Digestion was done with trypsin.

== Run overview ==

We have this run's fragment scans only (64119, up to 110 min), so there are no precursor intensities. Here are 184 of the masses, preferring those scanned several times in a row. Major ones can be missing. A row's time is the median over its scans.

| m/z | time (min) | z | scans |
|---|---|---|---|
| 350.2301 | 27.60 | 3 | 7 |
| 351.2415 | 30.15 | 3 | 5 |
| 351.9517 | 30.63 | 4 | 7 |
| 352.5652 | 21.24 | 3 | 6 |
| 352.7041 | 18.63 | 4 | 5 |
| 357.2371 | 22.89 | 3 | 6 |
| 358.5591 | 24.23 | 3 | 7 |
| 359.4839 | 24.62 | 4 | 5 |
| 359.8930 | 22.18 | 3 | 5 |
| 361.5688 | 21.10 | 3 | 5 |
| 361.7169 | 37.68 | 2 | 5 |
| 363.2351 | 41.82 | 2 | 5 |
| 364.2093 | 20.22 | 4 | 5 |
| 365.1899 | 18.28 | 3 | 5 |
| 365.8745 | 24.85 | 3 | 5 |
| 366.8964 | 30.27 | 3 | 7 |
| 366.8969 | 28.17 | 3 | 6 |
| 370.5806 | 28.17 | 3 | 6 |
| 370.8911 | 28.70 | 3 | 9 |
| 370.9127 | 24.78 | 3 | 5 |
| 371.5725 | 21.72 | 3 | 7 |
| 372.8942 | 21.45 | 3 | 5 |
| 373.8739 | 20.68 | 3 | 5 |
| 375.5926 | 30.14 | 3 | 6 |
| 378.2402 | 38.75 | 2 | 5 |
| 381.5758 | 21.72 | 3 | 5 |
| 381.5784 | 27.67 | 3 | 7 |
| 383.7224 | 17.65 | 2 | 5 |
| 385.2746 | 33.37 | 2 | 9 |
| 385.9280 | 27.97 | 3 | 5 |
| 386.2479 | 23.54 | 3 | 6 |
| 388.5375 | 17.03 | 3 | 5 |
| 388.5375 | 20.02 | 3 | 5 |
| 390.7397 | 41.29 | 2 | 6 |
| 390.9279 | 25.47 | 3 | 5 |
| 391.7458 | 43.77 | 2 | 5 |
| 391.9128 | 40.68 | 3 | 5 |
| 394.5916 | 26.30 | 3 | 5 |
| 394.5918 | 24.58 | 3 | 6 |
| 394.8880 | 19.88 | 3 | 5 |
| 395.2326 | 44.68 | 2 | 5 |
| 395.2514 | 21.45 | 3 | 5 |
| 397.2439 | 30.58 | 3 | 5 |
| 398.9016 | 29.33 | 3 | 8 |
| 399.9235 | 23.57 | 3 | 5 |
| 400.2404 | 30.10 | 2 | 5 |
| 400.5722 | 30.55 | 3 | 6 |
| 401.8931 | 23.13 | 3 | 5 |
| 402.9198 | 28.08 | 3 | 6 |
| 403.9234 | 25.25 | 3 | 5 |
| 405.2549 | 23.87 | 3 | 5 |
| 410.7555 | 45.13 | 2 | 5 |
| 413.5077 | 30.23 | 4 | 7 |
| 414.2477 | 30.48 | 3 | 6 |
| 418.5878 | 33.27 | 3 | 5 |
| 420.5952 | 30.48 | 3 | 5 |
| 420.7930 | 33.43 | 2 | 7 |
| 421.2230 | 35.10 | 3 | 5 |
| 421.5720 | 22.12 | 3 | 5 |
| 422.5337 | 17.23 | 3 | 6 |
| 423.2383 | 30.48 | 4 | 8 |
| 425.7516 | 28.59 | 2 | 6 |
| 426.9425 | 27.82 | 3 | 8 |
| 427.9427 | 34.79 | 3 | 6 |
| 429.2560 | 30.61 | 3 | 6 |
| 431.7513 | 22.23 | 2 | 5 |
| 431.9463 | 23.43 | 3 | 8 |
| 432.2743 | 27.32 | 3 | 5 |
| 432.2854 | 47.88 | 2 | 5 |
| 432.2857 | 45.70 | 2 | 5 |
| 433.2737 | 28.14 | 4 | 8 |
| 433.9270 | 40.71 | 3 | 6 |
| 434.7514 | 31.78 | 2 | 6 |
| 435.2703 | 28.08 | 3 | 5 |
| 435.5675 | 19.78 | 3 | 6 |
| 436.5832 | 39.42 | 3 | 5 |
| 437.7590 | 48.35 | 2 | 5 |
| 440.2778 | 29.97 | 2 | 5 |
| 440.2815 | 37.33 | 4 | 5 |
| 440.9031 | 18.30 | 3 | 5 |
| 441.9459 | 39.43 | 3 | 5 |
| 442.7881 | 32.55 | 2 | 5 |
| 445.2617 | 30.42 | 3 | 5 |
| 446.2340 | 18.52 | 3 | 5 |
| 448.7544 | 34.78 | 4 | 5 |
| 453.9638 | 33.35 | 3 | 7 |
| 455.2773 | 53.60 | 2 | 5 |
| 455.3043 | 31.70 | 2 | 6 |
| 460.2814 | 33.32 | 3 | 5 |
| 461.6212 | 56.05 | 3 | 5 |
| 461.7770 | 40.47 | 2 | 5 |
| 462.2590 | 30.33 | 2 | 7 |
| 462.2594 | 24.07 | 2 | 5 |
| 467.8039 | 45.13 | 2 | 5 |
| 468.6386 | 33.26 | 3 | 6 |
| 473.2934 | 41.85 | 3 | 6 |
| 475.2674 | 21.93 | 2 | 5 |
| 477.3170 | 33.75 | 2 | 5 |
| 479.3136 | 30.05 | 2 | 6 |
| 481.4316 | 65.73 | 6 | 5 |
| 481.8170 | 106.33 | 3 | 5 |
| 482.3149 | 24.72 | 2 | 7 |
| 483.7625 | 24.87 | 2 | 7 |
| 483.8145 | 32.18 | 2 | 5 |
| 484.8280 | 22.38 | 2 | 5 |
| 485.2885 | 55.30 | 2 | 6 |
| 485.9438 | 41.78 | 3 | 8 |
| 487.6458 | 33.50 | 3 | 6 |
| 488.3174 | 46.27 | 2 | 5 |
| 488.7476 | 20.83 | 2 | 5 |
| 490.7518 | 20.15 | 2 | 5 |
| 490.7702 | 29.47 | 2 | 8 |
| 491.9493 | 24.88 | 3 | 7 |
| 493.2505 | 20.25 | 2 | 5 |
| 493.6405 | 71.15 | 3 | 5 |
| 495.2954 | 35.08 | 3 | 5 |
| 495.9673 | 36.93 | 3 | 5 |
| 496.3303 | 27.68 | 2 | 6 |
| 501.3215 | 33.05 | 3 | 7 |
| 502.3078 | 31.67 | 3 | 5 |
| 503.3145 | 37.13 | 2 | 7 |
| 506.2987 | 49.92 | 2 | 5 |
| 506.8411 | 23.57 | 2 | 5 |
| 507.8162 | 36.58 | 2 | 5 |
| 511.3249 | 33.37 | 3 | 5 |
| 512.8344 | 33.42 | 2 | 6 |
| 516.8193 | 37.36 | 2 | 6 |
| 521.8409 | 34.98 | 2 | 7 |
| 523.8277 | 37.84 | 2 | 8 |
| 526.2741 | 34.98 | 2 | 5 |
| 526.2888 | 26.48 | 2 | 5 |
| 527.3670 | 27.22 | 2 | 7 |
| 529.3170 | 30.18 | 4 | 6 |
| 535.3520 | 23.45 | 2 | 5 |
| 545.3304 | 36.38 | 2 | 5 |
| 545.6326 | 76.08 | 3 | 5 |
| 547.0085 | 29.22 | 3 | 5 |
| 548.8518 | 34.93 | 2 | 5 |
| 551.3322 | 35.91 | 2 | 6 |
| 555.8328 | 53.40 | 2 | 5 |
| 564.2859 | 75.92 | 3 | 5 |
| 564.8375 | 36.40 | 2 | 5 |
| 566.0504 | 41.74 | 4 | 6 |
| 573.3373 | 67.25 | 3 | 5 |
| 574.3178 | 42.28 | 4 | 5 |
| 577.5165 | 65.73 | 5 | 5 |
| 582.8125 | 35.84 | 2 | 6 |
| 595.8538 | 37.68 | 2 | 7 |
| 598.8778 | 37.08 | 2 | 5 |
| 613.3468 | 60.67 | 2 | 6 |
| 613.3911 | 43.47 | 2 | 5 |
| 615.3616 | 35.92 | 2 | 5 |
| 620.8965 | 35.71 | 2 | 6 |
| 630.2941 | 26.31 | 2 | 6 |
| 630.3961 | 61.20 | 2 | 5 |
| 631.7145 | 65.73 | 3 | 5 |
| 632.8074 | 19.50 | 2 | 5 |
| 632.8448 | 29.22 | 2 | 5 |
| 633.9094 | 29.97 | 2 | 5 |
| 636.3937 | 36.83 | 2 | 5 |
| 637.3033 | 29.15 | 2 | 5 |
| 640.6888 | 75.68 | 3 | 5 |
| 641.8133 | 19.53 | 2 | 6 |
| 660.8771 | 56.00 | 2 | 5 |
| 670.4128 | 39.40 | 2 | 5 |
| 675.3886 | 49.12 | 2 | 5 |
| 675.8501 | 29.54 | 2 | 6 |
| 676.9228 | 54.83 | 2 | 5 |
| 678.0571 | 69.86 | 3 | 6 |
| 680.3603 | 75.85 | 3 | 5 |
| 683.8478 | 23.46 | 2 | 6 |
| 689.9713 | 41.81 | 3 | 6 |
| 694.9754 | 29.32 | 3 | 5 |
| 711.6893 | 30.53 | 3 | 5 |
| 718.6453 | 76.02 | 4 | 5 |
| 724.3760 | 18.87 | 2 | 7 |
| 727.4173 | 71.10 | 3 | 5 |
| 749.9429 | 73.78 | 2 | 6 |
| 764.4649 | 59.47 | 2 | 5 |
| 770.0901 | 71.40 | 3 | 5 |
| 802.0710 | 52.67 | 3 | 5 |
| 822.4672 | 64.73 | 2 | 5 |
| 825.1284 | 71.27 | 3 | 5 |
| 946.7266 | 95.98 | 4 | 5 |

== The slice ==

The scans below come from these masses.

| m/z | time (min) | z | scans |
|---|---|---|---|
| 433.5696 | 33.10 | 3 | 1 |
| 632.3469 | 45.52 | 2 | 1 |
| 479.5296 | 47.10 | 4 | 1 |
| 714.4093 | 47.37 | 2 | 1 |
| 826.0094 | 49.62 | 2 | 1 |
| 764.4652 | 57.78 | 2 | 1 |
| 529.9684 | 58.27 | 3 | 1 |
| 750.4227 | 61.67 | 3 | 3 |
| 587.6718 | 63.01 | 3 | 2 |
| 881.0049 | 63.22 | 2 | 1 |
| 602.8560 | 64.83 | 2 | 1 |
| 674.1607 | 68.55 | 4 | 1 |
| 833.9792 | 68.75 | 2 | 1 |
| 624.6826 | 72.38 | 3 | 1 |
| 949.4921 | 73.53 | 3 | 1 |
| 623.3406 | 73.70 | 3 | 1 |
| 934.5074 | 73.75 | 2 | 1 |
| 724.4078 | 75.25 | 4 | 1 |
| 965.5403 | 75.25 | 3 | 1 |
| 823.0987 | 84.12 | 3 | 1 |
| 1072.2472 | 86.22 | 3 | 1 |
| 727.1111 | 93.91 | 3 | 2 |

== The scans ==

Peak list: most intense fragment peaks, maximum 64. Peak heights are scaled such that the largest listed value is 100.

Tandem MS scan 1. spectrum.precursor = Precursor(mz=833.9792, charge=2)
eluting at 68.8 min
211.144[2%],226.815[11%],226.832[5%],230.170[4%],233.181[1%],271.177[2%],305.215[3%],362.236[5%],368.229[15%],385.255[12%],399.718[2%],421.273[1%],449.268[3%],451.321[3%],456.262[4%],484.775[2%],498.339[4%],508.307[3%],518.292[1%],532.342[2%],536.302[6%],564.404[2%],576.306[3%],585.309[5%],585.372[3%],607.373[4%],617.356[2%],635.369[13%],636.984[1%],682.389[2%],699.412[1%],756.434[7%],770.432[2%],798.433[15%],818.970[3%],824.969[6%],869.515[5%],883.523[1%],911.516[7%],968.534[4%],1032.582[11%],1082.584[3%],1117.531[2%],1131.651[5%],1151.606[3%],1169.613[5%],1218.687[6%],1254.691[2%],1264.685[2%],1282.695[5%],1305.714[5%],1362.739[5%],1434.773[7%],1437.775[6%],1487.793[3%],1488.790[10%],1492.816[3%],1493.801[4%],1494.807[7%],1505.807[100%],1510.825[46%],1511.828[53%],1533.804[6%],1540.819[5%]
Peaks accounted for: y3 = 385.255; y4 = 498.339; y5 = 585.372; y6 = 699.412; y7 = 756.434; y8 = 869.515; y9 = 1032.582; y10 = 1131.651; y11 = 1218.687; y12 = 1305.714; b1 = 362.236; b2 = 449.268; b3 = 536.302; b4 = 635.369; b5 = 798.433; b6 = 911.516; b7 = 968.534; b8 = 1082.584; b9 = 1169.613; b10 = 1282.695; b12 = 1492.816; y2-NH3 = 271.177; y3-NH3 = 368.229; y6-NH3 = 682.389; b3-H2O = 518.292; b4-H2O = 617.356; b9-H2O = 1151.606; b10-H2O = 1264.685; a2 = 421.273; a3 = 508.307; a4 = 607.373; a5 = 770.432; a6 = 883.523; parent-H2O 2+ = 824.969; cleaved tag = 305.215
Ranking:
1) [+304.2071]-GSSVYLGNSLPIR 99%

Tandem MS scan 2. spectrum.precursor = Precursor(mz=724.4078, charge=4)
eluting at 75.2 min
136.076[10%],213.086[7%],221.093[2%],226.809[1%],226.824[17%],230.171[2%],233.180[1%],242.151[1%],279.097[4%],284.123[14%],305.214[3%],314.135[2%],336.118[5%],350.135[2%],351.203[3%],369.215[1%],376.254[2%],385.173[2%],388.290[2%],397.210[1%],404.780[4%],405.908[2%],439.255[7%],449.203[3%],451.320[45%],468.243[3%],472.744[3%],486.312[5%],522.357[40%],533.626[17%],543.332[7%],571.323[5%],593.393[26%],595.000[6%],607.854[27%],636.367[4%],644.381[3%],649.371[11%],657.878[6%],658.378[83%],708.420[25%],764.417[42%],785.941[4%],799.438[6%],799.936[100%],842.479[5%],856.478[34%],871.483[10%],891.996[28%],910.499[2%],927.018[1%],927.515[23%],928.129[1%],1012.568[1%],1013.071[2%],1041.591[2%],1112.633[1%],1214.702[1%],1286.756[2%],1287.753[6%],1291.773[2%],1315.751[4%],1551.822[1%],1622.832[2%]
Peaks accounted for: y1 = 451.320; y2 = 522.357; y3 = 593.393; y4 = 708.420; y5 = 871.483; y7 = 1041.591; y8 = 1112.633; b1 = 376.254; b2 2+ = 404.780; b3 2+ = 486.312; b4 2+ = 543.332; b5 = 1214.702; b5 2+ = 607.854; b6 = 1315.751; b6 2+ = 658.378; b8 2+ = 764.417; b9 2+ = 799.936; b10 2+ = 856.478; b11 2+ = 891.996; b12 2+ = 927.515; b14 2+ = 1012.568; y6-H2O = 910.499; b6-H2O 2+ = 649.371; a6 = 1287.753; int. PD = 213.086; int. GY = 221.093; int. ALG = 242.151; int. YD = 279.097; int. PDA = 284.123; int. TPD = 314.135; int. GYD = 336.118; int. YDA = 350.135; int. TPDA = 385.173; int. PDAL = 397.210; int. LGYD = 449.203; int. PDALA = 468.243; immonium Y = 136.076; cleaved tag = 305.214; b14 2+ iso1 = 1013.071
Ranking:
1) [+304.2071]-AK[+304.2071]YNETPDALAALGYDAAK[+304.2071] 99%

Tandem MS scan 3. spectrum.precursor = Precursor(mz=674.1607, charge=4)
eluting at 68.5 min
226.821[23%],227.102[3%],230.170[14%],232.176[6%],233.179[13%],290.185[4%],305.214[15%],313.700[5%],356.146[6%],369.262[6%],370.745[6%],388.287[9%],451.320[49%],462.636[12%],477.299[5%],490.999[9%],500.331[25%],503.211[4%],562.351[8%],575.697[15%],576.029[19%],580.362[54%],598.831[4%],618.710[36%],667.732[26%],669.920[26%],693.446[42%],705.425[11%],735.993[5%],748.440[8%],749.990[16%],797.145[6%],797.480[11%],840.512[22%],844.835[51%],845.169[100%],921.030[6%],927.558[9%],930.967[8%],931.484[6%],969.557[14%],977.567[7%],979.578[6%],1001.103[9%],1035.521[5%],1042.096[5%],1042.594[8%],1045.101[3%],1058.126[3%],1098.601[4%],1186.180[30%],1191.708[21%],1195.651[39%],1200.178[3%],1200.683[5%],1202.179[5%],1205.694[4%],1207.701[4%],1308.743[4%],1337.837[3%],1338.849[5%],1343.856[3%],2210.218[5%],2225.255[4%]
Peaks accounted for: y1 = 451.320; y2 = 580.362; y3 = 693.446; y4 = 840.512; y5 = 969.557; y6 = 1098.601; y7 = 1195.651; y8 = 1308.743; b1 2+ = 369.262; b3 2+ = 477.299; b4 3+ = 462.636; b5 2+ = 749.990; b5 3+ = 500.331; b7 3+ = 575.697; b8 2+ = 927.558; b8 3+ = 618.710; b9 2+ = 1001.103; b9 3+ = 667.732; b10 3+ = 705.425; b11 3+ = 748.440; y2-H2O = 562.351; int. PE = 227.102; int. PEE = 356.146; int. PEEF = 503.211; cleaved tag = 305.214; b7 3+ iso1 = 576.029
Ranking:
1) [+304.2071]-K[+304.2071]SEK[+304.2071]LPEEFLEK[+304.2071] 99%

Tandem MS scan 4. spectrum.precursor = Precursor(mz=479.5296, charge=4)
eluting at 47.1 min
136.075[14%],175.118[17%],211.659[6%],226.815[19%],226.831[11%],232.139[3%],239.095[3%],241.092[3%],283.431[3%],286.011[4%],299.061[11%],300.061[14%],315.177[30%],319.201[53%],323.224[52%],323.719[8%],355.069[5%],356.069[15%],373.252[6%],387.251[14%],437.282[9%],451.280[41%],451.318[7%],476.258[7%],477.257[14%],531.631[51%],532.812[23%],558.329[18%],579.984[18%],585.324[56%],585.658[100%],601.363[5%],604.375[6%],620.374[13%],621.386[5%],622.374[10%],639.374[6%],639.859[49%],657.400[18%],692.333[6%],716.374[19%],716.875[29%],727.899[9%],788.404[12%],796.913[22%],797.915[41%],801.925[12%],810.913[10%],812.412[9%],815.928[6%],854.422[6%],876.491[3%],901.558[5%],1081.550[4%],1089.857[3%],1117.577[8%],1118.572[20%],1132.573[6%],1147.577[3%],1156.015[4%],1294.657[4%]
Peaks accounted for: none made
Ranking: none found

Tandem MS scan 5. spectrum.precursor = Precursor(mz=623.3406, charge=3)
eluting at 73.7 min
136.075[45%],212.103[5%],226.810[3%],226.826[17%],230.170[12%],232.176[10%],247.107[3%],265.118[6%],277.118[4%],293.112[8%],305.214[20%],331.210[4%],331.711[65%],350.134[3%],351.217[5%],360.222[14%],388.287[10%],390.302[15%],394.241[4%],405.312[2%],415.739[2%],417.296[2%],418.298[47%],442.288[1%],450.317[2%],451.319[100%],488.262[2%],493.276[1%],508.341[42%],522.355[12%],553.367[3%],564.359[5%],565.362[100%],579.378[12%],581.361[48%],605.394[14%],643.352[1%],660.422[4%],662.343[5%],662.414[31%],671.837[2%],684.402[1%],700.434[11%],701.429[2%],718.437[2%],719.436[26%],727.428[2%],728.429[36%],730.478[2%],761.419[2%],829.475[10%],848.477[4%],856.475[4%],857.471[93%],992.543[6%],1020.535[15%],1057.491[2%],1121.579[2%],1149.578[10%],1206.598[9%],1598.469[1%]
Peaks accounted for: y1 = 451.319; y2 = 508.341; y3 = 565.362; y4 = 662.414; y4 2+ = 331.711; y5 = 719.436; y5 2+ = 360.222; y6 = 848.477; b1 = 418.298; b2 = 581.361; b3 = 728.429; b4 = 857.471; b5 = 1020.535; b6 = 1149.578; b7 = 1206.598; y6-H2O 2+ = 415.739; a1 = 390.302; a2 = 553.367; a3 = 700.434; a4 = 829.475; a5 = 992.543; a6 = 1121.579; int. GPG = 212.103; int. EY-CO = 265.118; int. FE = 277.118; int. EY = 293.112; int. YEG = 350.134; immonium Y = 136.075; cleaved tag = 305.214
Ranking:
1) [+304.2071]-IYFEYEGPGGK[+304.2071] 99%

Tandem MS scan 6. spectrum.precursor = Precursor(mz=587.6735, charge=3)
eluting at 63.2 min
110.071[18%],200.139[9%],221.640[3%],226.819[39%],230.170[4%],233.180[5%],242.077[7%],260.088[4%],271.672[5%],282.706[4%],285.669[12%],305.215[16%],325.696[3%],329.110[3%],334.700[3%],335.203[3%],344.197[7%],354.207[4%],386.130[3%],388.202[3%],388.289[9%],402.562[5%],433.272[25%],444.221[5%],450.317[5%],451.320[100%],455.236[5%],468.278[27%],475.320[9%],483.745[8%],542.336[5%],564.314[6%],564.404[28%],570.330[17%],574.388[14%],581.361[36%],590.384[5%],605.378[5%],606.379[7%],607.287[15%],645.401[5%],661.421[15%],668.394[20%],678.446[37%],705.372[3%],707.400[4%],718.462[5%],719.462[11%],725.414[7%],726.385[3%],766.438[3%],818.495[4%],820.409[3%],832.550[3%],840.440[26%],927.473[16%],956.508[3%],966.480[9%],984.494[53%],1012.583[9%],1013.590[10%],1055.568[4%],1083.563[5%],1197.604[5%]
Peaks accounted for: y1 = 451.320; y2 = 564.404; y2 2+ = 282.706; y3 = 678.446; b1 = 468.278; b2 = 581.361; b3 = 668.394; b4 = 725.414; b5 = 840.440; b6 = 927.473; b7 = 984.494; b8 = 1083.563; b9 = 1197.604; y3-NH3 = 661.421; b4-H2O = 707.400; b7-H2O = 966.480; a8 = 1055.568; int. SGD-H2O = 242.077; int. SGD = 260.088; cleaved tag = 305.215
Ranking:
1) [+304.2071]-YLSGDSGVNIK[+304.2071] 99%

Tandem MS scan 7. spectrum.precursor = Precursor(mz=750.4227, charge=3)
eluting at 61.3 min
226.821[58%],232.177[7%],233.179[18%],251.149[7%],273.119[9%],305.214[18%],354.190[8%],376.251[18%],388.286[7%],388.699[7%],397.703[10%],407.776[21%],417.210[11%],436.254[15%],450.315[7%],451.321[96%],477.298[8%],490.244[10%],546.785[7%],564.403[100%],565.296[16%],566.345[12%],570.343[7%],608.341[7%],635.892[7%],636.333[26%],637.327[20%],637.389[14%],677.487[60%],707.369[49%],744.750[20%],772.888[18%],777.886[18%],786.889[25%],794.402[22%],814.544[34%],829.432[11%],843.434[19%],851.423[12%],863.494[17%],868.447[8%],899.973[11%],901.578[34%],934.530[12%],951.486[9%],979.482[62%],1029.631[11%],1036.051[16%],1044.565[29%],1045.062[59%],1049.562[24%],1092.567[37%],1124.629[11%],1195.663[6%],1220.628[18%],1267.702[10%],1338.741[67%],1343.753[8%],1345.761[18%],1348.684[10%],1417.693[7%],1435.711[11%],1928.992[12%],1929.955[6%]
Peaks accounted for: y1 = 451.321; y2 = 564.403; y3 = 677.487; y4 = 814.544; y4 2+ = 407.776; y5 = 901.578; y6 = 1029.631; y8 2+ = 635.892; b1 = 436.254; b2 = 565.296; b3 = 636.333; b4 = 707.369; b5 = 794.402; b6 = 851.423; b7 = 979.482; b8 = 1092.567; b9 = 1220.628; b10 = 1348.684; b11 = 1435.711; b12 2+ = 786.889; b13 2+ = 843.434; b14 2+ = 899.973; y7-H2O 2+ = 570.343; b11-H2O = 1417.693; b12-H2O 2+ = 777.886; a3 = 608.341; a7 = 951.486; parent-NH3 3+ = 744.750; int. HL = 251.149; int. SGQ = 273.119; cleaved tag = 305.214
Ranking:
1) [+304.2071]-MQ[+0.9840]AASGQLQQSHLLK[+304.2071] 99%

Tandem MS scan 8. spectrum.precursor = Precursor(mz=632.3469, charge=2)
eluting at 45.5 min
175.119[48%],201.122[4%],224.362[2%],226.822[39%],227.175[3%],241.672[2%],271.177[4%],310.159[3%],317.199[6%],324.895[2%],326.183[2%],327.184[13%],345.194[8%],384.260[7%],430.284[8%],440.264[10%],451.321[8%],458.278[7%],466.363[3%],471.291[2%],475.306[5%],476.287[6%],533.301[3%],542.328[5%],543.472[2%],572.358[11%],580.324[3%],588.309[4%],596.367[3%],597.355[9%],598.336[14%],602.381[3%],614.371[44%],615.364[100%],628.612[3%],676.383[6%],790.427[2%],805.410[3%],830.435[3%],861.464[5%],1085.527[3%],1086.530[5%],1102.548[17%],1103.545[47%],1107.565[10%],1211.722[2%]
Peaks accounted for: y1 = 175.119; y5 = 588.309; y7 = 830.435; b3 = 676.383; b4 = 790.427; b5 = 861.464
Ranking:
1) [+304.2071]-ELENAVER 90%

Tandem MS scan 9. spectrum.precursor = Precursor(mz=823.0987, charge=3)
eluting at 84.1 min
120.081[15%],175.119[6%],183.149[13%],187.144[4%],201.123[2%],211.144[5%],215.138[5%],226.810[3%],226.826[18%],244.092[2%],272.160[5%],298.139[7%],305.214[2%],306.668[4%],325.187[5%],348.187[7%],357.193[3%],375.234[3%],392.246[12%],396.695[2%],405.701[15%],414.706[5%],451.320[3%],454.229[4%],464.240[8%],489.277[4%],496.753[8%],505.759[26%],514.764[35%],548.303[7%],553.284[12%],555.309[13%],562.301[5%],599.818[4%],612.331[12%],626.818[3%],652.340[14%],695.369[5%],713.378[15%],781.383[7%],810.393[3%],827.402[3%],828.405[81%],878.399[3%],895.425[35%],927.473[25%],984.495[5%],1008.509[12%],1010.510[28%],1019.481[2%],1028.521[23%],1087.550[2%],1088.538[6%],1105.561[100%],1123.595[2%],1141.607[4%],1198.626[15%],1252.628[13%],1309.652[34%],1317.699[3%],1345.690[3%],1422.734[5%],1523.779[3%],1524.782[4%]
Peaks accounted for: y1 = 175.119; b2 = 548.303; b6 = 1010.510; b7 = 1123.595; b8 = 1252.628; y10-NH3 = 1198.626; y10-NH3 2+ = 599.818; cleaved tag = 305.214
Ranking:
1) [+304.2071]-NEYEAVLESYHRIGLN[+0.9840]VR 60%

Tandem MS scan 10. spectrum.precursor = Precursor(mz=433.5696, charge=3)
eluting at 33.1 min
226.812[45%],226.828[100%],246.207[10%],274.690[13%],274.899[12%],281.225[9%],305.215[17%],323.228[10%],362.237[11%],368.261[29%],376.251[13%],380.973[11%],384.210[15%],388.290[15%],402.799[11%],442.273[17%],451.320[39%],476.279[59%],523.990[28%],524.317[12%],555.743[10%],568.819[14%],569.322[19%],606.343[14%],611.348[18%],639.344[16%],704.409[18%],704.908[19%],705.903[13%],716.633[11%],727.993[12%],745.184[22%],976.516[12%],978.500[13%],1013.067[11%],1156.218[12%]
Peaks accounted for: none made
Ranking: unknown

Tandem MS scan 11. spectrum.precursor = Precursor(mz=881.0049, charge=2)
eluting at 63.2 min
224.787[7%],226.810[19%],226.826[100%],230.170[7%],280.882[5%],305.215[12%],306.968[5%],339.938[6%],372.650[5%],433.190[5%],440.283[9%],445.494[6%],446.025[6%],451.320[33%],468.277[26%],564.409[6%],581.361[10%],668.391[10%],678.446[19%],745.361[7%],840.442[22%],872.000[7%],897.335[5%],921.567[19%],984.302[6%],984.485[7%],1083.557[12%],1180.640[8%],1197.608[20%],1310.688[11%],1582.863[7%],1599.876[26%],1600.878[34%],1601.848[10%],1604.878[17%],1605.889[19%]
Same neutral mass as scan 6, in a different charge state and at about the same time. Recurring here: scan 6's b2, b3, b5, b8, b9, y1, y2 and y3.
Peaks accounted for: y1 = 451.320; y2 = 564.409; y3 = 678.446; y6 = 921.567; y9 = 1180.640; b1 = 468.277; b2 = 581.361; b3 = 668.391; b5 = 840.442; b8 = 1083.557; b9 = 1197.608; b10 = 1310.688; a1 = 440.283; parent-H2O 2+ = 872.000; cleaved tag = 305.215
Ranking:
1) [+304.2071]-YLSGDSGVNIK[+304.2071] 99%

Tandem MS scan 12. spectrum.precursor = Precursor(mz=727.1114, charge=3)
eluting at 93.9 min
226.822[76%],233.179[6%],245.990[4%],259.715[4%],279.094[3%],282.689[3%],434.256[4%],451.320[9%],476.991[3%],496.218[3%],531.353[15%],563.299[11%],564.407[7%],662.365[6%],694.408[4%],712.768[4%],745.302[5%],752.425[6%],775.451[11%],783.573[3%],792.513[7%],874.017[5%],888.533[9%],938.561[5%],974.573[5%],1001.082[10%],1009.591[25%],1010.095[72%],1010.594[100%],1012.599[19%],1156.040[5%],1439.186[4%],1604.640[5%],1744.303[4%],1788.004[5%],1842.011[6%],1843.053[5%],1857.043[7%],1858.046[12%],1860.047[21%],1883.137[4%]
Peaks accounted for: y1 = 451.320; y2 = 564.407; y4 = 792.513; y6 2+ = 531.353; b1 = 434.256; b2 = 563.299; b3 = 662.365; b4 = 775.451; b5 = 888.533; b9 2+ = 694.408
Ranking:
1) [+304.2071]-EEVLLTEIRDLLK[+304.2071] 99%

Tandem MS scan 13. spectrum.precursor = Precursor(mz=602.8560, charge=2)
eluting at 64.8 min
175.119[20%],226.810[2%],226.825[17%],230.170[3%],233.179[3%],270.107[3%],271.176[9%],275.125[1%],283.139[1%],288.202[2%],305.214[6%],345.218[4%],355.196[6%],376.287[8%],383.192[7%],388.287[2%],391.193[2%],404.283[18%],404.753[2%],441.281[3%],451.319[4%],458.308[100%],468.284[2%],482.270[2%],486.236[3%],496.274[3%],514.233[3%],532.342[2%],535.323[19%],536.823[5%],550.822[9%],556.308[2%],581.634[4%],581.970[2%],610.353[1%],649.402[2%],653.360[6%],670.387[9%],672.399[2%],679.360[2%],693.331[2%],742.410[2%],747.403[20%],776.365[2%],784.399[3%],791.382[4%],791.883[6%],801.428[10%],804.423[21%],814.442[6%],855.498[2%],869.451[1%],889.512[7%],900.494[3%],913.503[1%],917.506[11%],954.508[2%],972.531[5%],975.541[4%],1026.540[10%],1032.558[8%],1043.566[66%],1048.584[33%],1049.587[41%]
Peaks accounted for: y1 = 175.119; y2 = 288.202; y4 = 458.308; y6 = 670.387; y7 = 801.428; b1 = 404.283; b2 = 535.323; b4 = 747.403; b5 = 804.423; b6 = 917.506; y2-NH3 = 271.176; y4-NH3 = 441.281; y5-NH3 = 556.308; y6-NH3 = 653.360; y7-NH3 = 784.399; a1 = 376.287; a6 = 889.512; int. PDG = 270.107; int. PDGI = 383.192; int. PDGII = 496.274; cleaved tag = 305.214
Ranking:
1) [+304.2071]-VMPDGIIR 99%

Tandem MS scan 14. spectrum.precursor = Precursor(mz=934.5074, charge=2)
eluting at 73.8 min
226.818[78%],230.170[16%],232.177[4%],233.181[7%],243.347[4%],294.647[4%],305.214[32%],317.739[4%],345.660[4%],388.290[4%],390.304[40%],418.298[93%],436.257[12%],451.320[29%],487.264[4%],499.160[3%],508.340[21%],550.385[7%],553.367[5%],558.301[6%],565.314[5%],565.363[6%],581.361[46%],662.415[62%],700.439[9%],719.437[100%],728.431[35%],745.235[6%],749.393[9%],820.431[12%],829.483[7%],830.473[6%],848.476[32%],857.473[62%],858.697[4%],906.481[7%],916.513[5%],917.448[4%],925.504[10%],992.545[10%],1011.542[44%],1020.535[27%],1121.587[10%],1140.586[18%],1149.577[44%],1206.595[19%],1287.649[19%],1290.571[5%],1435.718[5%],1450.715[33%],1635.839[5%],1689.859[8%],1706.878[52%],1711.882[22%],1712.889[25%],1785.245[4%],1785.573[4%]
The same neutral mass as scan 5, in a different charge state and at about the same time. Recurring here: scan 5's b6, b7, y1, y2, y3, y4, y5 and y6.
Peaks accounted for: y1 = 451.320; y2 = 508.340; y3 = 565.363; y4 = 662.415; y5 = 719.437; y6 = 848.476; y7 = 1011.542; y8 = 1140.586; y9 = 1287.649; y10 = 1450.715; b1 = 418.298; b2 = 581.361; b3 = 728.431; b4 = 857.473; b5 = 1020.535; b6 = 1149.577; b7 = 1206.595; y6-H2O = 830.473; a1 = 390.304; a2 = 553.367; a3 = 700.439; a4 = 829.483; a5 = 992.545; a6 = 1121.587; parent-H2O 2+ = 925.504; cleaved tag = 305.214
Ranking:
1) [+304.2071]-IYFEYEGPGGK[+304.2071] 99%

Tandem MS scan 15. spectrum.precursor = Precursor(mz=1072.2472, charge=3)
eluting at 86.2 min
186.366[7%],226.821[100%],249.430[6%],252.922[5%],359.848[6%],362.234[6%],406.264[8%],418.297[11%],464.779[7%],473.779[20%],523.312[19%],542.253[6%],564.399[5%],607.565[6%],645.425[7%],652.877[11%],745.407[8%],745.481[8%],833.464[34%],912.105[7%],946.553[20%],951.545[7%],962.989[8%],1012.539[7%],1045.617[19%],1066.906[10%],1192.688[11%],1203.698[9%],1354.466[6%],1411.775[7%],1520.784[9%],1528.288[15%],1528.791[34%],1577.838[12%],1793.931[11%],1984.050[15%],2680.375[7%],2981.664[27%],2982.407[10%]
Peaks accounted for: y7 = 1203.698; y8 2+ = 652.877; y11 = 1577.838; b1 = 406.264; b5 = 833.464; b6 = 946.553; b7 = 1045.617; b8 = 1192.688
Ranking:
1) [+304.2071]-TLNAEIVFVMSQGTDTPEQLK[+304.2071]ER 90%

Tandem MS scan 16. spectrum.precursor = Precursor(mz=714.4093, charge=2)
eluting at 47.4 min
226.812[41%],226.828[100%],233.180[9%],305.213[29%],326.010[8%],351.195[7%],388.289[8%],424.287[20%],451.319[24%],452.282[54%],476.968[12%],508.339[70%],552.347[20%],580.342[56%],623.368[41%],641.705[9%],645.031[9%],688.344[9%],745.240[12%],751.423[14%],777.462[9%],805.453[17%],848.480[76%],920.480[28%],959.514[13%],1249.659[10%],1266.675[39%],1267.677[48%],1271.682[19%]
Peaks accounted for: y1 = 451.319; y2 = 508.339; y3 = 623.368; y4 = 751.423; y5 = 848.480; b1 = 452.282; b2 = 580.342; b4 = 805.453; b5 = 920.480; y6-NH3 = 959.514; a1 = 424.287; a2 = 552.347; a4 = 777.462; cleaved tag = 305.213
Ranking:
1) [+304.2071]-FQPQDGK[+304.2071] 99%

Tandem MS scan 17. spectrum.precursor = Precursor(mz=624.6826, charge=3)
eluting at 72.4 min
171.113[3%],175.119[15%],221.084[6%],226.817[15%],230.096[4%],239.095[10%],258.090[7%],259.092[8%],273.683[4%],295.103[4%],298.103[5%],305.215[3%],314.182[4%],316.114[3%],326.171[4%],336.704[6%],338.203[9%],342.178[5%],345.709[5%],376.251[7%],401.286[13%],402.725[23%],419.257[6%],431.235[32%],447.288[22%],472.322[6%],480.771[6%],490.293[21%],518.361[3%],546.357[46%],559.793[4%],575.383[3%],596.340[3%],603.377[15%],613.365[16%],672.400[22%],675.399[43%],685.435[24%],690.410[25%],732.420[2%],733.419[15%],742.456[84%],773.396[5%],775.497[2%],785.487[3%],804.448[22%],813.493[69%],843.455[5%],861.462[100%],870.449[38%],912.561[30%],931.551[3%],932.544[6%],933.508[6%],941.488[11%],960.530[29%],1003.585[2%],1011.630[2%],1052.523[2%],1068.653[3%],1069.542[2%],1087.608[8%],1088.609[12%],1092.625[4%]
Peaks accounted for: y1 = 175.119; y3 = 401.286; y5 = 613.365; y6 = 773.396; y7 = 870.449; y8 = 941.488; y9 = 1069.542; b1 = 419.257; b2 = 490.293; b3 = 603.377; b4 = 690.410; b6 = 931.551; y5-NH3 = 596.340; y9-NH3 = 1052.523; b4-H2O = 672.400; b5-H2O = 785.487; a3 = 575.383; int. PDI = 326.171; cleaved tag = 305.215
Ranking:
1) [+304.2071]-NALSLQAPC[+57.0215]PDIIR 99%

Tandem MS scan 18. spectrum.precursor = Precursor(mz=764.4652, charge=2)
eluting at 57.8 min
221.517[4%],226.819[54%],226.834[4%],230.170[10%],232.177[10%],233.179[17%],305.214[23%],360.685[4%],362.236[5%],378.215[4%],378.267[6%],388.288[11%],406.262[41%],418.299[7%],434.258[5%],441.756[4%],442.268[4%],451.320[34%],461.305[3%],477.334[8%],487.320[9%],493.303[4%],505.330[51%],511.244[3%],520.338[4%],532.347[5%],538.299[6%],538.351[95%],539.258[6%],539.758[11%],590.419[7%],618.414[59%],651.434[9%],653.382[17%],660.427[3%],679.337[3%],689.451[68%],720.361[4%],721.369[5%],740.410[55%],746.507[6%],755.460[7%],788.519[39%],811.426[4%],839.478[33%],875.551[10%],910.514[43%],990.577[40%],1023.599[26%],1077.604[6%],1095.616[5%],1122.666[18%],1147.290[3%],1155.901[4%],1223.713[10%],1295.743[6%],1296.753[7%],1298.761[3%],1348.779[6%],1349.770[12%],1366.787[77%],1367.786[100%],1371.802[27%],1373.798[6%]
Peaks accounted for: y1 = 451.320; y2 = 538.351; y3 = 653.382; y4 = 740.410; y5 = 839.478; y6 = 910.514; y7 = 1023.599; y8 = 1122.666; b1 = 406.262; b2 = 505.330; b3 = 618.414; b4 = 689.451; b5 = 788.519; b6 = 875.551; b7 = 990.577; b8 = 1077.604; y2-H2O = 520.338; b2-H2O = 487.320; a1 = 378.267; a2 = 477.334; a3 = 590.419; parent-H2O 2+ = 755.460; cleaved tag = 305.214
Ranking:
1) [+304.2071]-TVLAVSDSK[+304.2071] 99%

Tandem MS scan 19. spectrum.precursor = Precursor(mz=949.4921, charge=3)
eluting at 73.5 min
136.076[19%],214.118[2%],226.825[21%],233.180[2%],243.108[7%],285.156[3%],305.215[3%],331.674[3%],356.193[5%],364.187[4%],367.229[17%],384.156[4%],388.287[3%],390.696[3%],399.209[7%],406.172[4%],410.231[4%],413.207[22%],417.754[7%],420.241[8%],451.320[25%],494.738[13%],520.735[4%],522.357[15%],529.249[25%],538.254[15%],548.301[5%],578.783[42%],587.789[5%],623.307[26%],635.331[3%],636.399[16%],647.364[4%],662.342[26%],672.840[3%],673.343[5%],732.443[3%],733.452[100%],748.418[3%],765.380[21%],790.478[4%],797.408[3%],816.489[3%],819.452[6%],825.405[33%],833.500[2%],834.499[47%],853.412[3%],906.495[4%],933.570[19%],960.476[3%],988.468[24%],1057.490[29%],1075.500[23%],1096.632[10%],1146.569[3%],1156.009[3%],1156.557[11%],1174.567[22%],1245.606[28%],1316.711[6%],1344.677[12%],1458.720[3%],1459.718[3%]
Peaks accounted for: none made
Ranking: unknown

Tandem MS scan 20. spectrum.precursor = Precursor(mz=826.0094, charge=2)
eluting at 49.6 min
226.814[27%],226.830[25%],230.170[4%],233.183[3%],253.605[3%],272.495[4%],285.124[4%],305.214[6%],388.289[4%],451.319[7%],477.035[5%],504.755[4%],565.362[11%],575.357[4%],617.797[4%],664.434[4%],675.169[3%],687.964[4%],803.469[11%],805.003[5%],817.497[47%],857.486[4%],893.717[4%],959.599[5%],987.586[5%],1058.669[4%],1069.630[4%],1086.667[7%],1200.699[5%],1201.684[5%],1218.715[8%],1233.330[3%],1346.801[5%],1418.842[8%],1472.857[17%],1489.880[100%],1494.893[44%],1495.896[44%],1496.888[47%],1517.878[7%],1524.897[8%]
Peaks accounted for: y1 = 451.319; y2 = 565.362; y3 = 664.434; b2 = 575.357; b4 = 803.469; b6 = 987.586; b7 = 1086.667; b8 = 1200.699; b5-NH3 = 857.486; b7-NH3 = 1069.630; a6 = 959.599; a7 = 1058.669; parent-NH3 2+ = 817.497; cleaved tag = 305.214
Ranking:
1) [+304.2071]-NRVEAIVNK[+304.2071] 99%

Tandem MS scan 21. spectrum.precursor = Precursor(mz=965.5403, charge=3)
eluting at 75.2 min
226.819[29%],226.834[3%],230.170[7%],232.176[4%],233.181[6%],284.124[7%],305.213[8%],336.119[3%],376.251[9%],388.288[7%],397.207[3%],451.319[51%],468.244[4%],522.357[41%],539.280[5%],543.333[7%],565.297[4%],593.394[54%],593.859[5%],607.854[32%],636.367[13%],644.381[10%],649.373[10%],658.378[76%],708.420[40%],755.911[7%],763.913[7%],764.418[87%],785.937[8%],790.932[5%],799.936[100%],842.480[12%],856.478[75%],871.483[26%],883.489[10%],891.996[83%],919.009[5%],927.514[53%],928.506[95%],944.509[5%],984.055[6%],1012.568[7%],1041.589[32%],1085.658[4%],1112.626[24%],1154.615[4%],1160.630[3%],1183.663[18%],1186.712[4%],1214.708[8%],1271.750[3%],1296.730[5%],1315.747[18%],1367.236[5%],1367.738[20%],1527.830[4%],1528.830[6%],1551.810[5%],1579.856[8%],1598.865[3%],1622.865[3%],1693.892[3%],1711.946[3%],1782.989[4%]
The same neutral mass as scan 2, in a different charge state and at about the same time. Shared peaks include scan 2's b14 2+, y1, y2, y3, y4, y5, y7 and y8.
Peaks accounted for: y1 = 451.319; y2 = 522.357; y3 = 593.394; y4 = 708.420; y5 = 871.483; y6 = 928.506; y7 = 1041.589; y8 = 1112.626; y9 = 1183.663; y13 = 1579.856; b1 = 376.251; b4 = 1085.658; b4 2+ = 543.333; b5 = 1214.708; b5 2+ = 607.854; b6 = 1315.747; b6 2+ = 658.378; b8 = 1527.830; b8 2+ = 764.418; b9 = 1598.865; b9 2+ = 799.936; b10 = 1711.946; b10 2+ = 856.478; b11 = 1782.989; b11 2+ = 891.996; b12 2+ = 927.514; b13 2+ = 984.055; b14 2+ = 1012.568; b6-H2O 2+ = 649.373; b8-NH3 2+ = 755.911; b9-H2O 2+ = 790.932; b11-NH3 2+ = 883.489; b12-NH3 2+ = 919.009; a5 = 1186.712; int. PDA = 284.124; int. GYD = 336.119; int. PDAL = 397.207; int. PDALA = 468.244; int. PDALAA = 539.280; cleaved tag = 305.213; b8 iso1 = 1528.830
Ranking:
1) [+304.2071]-AK[+304.2071]YNETPDALAALGYDAAK[+304.2071] 99%

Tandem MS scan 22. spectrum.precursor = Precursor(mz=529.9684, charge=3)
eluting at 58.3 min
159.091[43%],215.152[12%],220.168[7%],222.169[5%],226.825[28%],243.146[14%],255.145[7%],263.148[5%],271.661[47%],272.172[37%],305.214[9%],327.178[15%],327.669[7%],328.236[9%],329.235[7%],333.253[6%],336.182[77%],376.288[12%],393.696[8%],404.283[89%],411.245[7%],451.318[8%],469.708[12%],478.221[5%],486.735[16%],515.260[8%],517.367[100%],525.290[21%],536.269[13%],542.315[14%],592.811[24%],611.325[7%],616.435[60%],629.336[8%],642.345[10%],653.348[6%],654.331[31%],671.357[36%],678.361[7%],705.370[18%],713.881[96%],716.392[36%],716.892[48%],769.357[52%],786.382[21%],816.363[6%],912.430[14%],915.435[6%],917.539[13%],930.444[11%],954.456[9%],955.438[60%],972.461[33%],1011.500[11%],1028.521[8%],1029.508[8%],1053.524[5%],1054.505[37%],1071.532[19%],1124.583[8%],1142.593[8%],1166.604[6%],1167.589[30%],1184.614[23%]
Peaks accounted for: y2 = 272.172; y4 = 542.315; y4 2+ = 271.661; y5 = 671.357; y5 2+ = 336.182; y6 = 786.382; y6 2+ = 393.696; y7 = 972.461; y7 2+ = 486.735; y8 = 1071.532; y8 2+ = 536.269; y9 = 1184.614; y9 2+ = 592.811; b1 = 404.283; b2 = 517.367; b3 = 616.435; b5 = 917.539; y2-NH3 = 255.145; y3-NH3 = 411.245; y4-NH3 = 525.290; y4-NH3 2+ = 263.148; y5-H2O = 653.348; y5-NH3 = 654.331; y5-H2O 2+ = 327.178; y5-NH3 2+ = 327.669; y6-NH3 = 769.357; y7-H2O = 954.456; y7-NH3 = 955.438; y7-NH3 2+ = 478.221; y8-H2O = 1053.524; y8-NH3 = 1054.505; y9-H2O = 1166.604; y9-NH3 = 1167.589; a1 = 376.288; immonium W = 159.091; cleaved tag = 305.214
Ranking:
1) [+304.2071]-VIVWDENRPR 99%

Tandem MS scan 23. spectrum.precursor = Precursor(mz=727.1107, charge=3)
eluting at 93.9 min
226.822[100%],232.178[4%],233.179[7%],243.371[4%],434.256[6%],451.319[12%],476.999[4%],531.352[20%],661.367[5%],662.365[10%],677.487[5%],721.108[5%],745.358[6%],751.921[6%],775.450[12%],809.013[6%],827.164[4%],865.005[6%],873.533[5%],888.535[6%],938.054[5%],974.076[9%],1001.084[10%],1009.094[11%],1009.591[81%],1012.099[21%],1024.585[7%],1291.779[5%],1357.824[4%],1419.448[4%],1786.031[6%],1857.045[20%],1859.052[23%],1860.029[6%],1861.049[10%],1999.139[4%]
Same precursor as scan 12 and at about the same time. The peaks in common include scan 12's b1, b3, b4, b5, y1 and y6 2+.
Peaks accounted for: y1 = 451.319; y3 = 677.487; y6 2+ = 531.352; y8 = 1291.779; y11 2+ = 809.013; y12 2+ = 873.533; b1 = 434.256; b3 = 662.365; b4 = 775.450; b5 = 888.535; b10 2+ = 751.921; b12 2+ = 865.005; parent-H2O 3+ = 721.108
Ranking:
1) [+304.2071]-EEVLLTEIRDLLK[+304.2071] 99%

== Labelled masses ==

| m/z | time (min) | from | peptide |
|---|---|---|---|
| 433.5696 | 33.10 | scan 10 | not assigned |
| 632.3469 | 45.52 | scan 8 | [+304.2071]-ELENAVER |
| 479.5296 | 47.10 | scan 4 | not assigned |
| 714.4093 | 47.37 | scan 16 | [+304.2071]-FQPQDGK[+304.2071] |
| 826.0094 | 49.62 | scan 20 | [+304.2071]-NRVEAIVNK[+304.2071] |
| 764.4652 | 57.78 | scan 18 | [+304.2071]-TVLAVSDSK[+304.2071] |
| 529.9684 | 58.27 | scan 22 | [+304.2071]-VIVWDENRPR |
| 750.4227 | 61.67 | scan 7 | [+304.2071]-MQ[+0.9840]AASGQLQQSHLLK[+304.2071] |
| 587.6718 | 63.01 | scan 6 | [+304.2071]-YLSGDSGVNIK[+304.2071] |
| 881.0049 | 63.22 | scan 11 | [+304.2071]-YLSGDSGVNIK[+304.2071] |
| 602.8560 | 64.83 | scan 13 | [+304.2071]-VMPDGIIR |
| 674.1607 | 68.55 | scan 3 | [+304.2071]-K[+304.2071]SEK[+304.2071]LPEEFLEK[+304.2071] |
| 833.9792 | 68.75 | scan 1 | [+304.2071]-GSSVYLGNSLPIR |
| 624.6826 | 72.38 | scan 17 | [+304.2071]-NALSLQAPC[+57.0215]PDIIR |
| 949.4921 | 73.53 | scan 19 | not assigned |
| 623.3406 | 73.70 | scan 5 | [+304.2071]-IYFEYEGPGGK[+304.2071] |
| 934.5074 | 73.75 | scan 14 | [+304.2071]-IYFEYEGPGGK[+304.2071] |
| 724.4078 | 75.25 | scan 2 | [+304.2071]-AK[+304.2071]YNETPDALAALGYDAAK[+304.2071] |
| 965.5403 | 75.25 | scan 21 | [+304.2071]-AK[+304.2071]YNETPDALAALGYDAAK[+304.2071] |
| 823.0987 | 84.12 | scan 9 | [+304.2071]-NEYEAVLESYHRIGLN[+0.9840]VR (uncertain) |
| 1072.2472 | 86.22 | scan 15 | [+304.2071]-TLNAEIVFVMSQGTDTPEQLK[+304.2071]ER |
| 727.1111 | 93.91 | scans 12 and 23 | [+304.2071]-EEVLLTEIRDLLK[+304.2071] |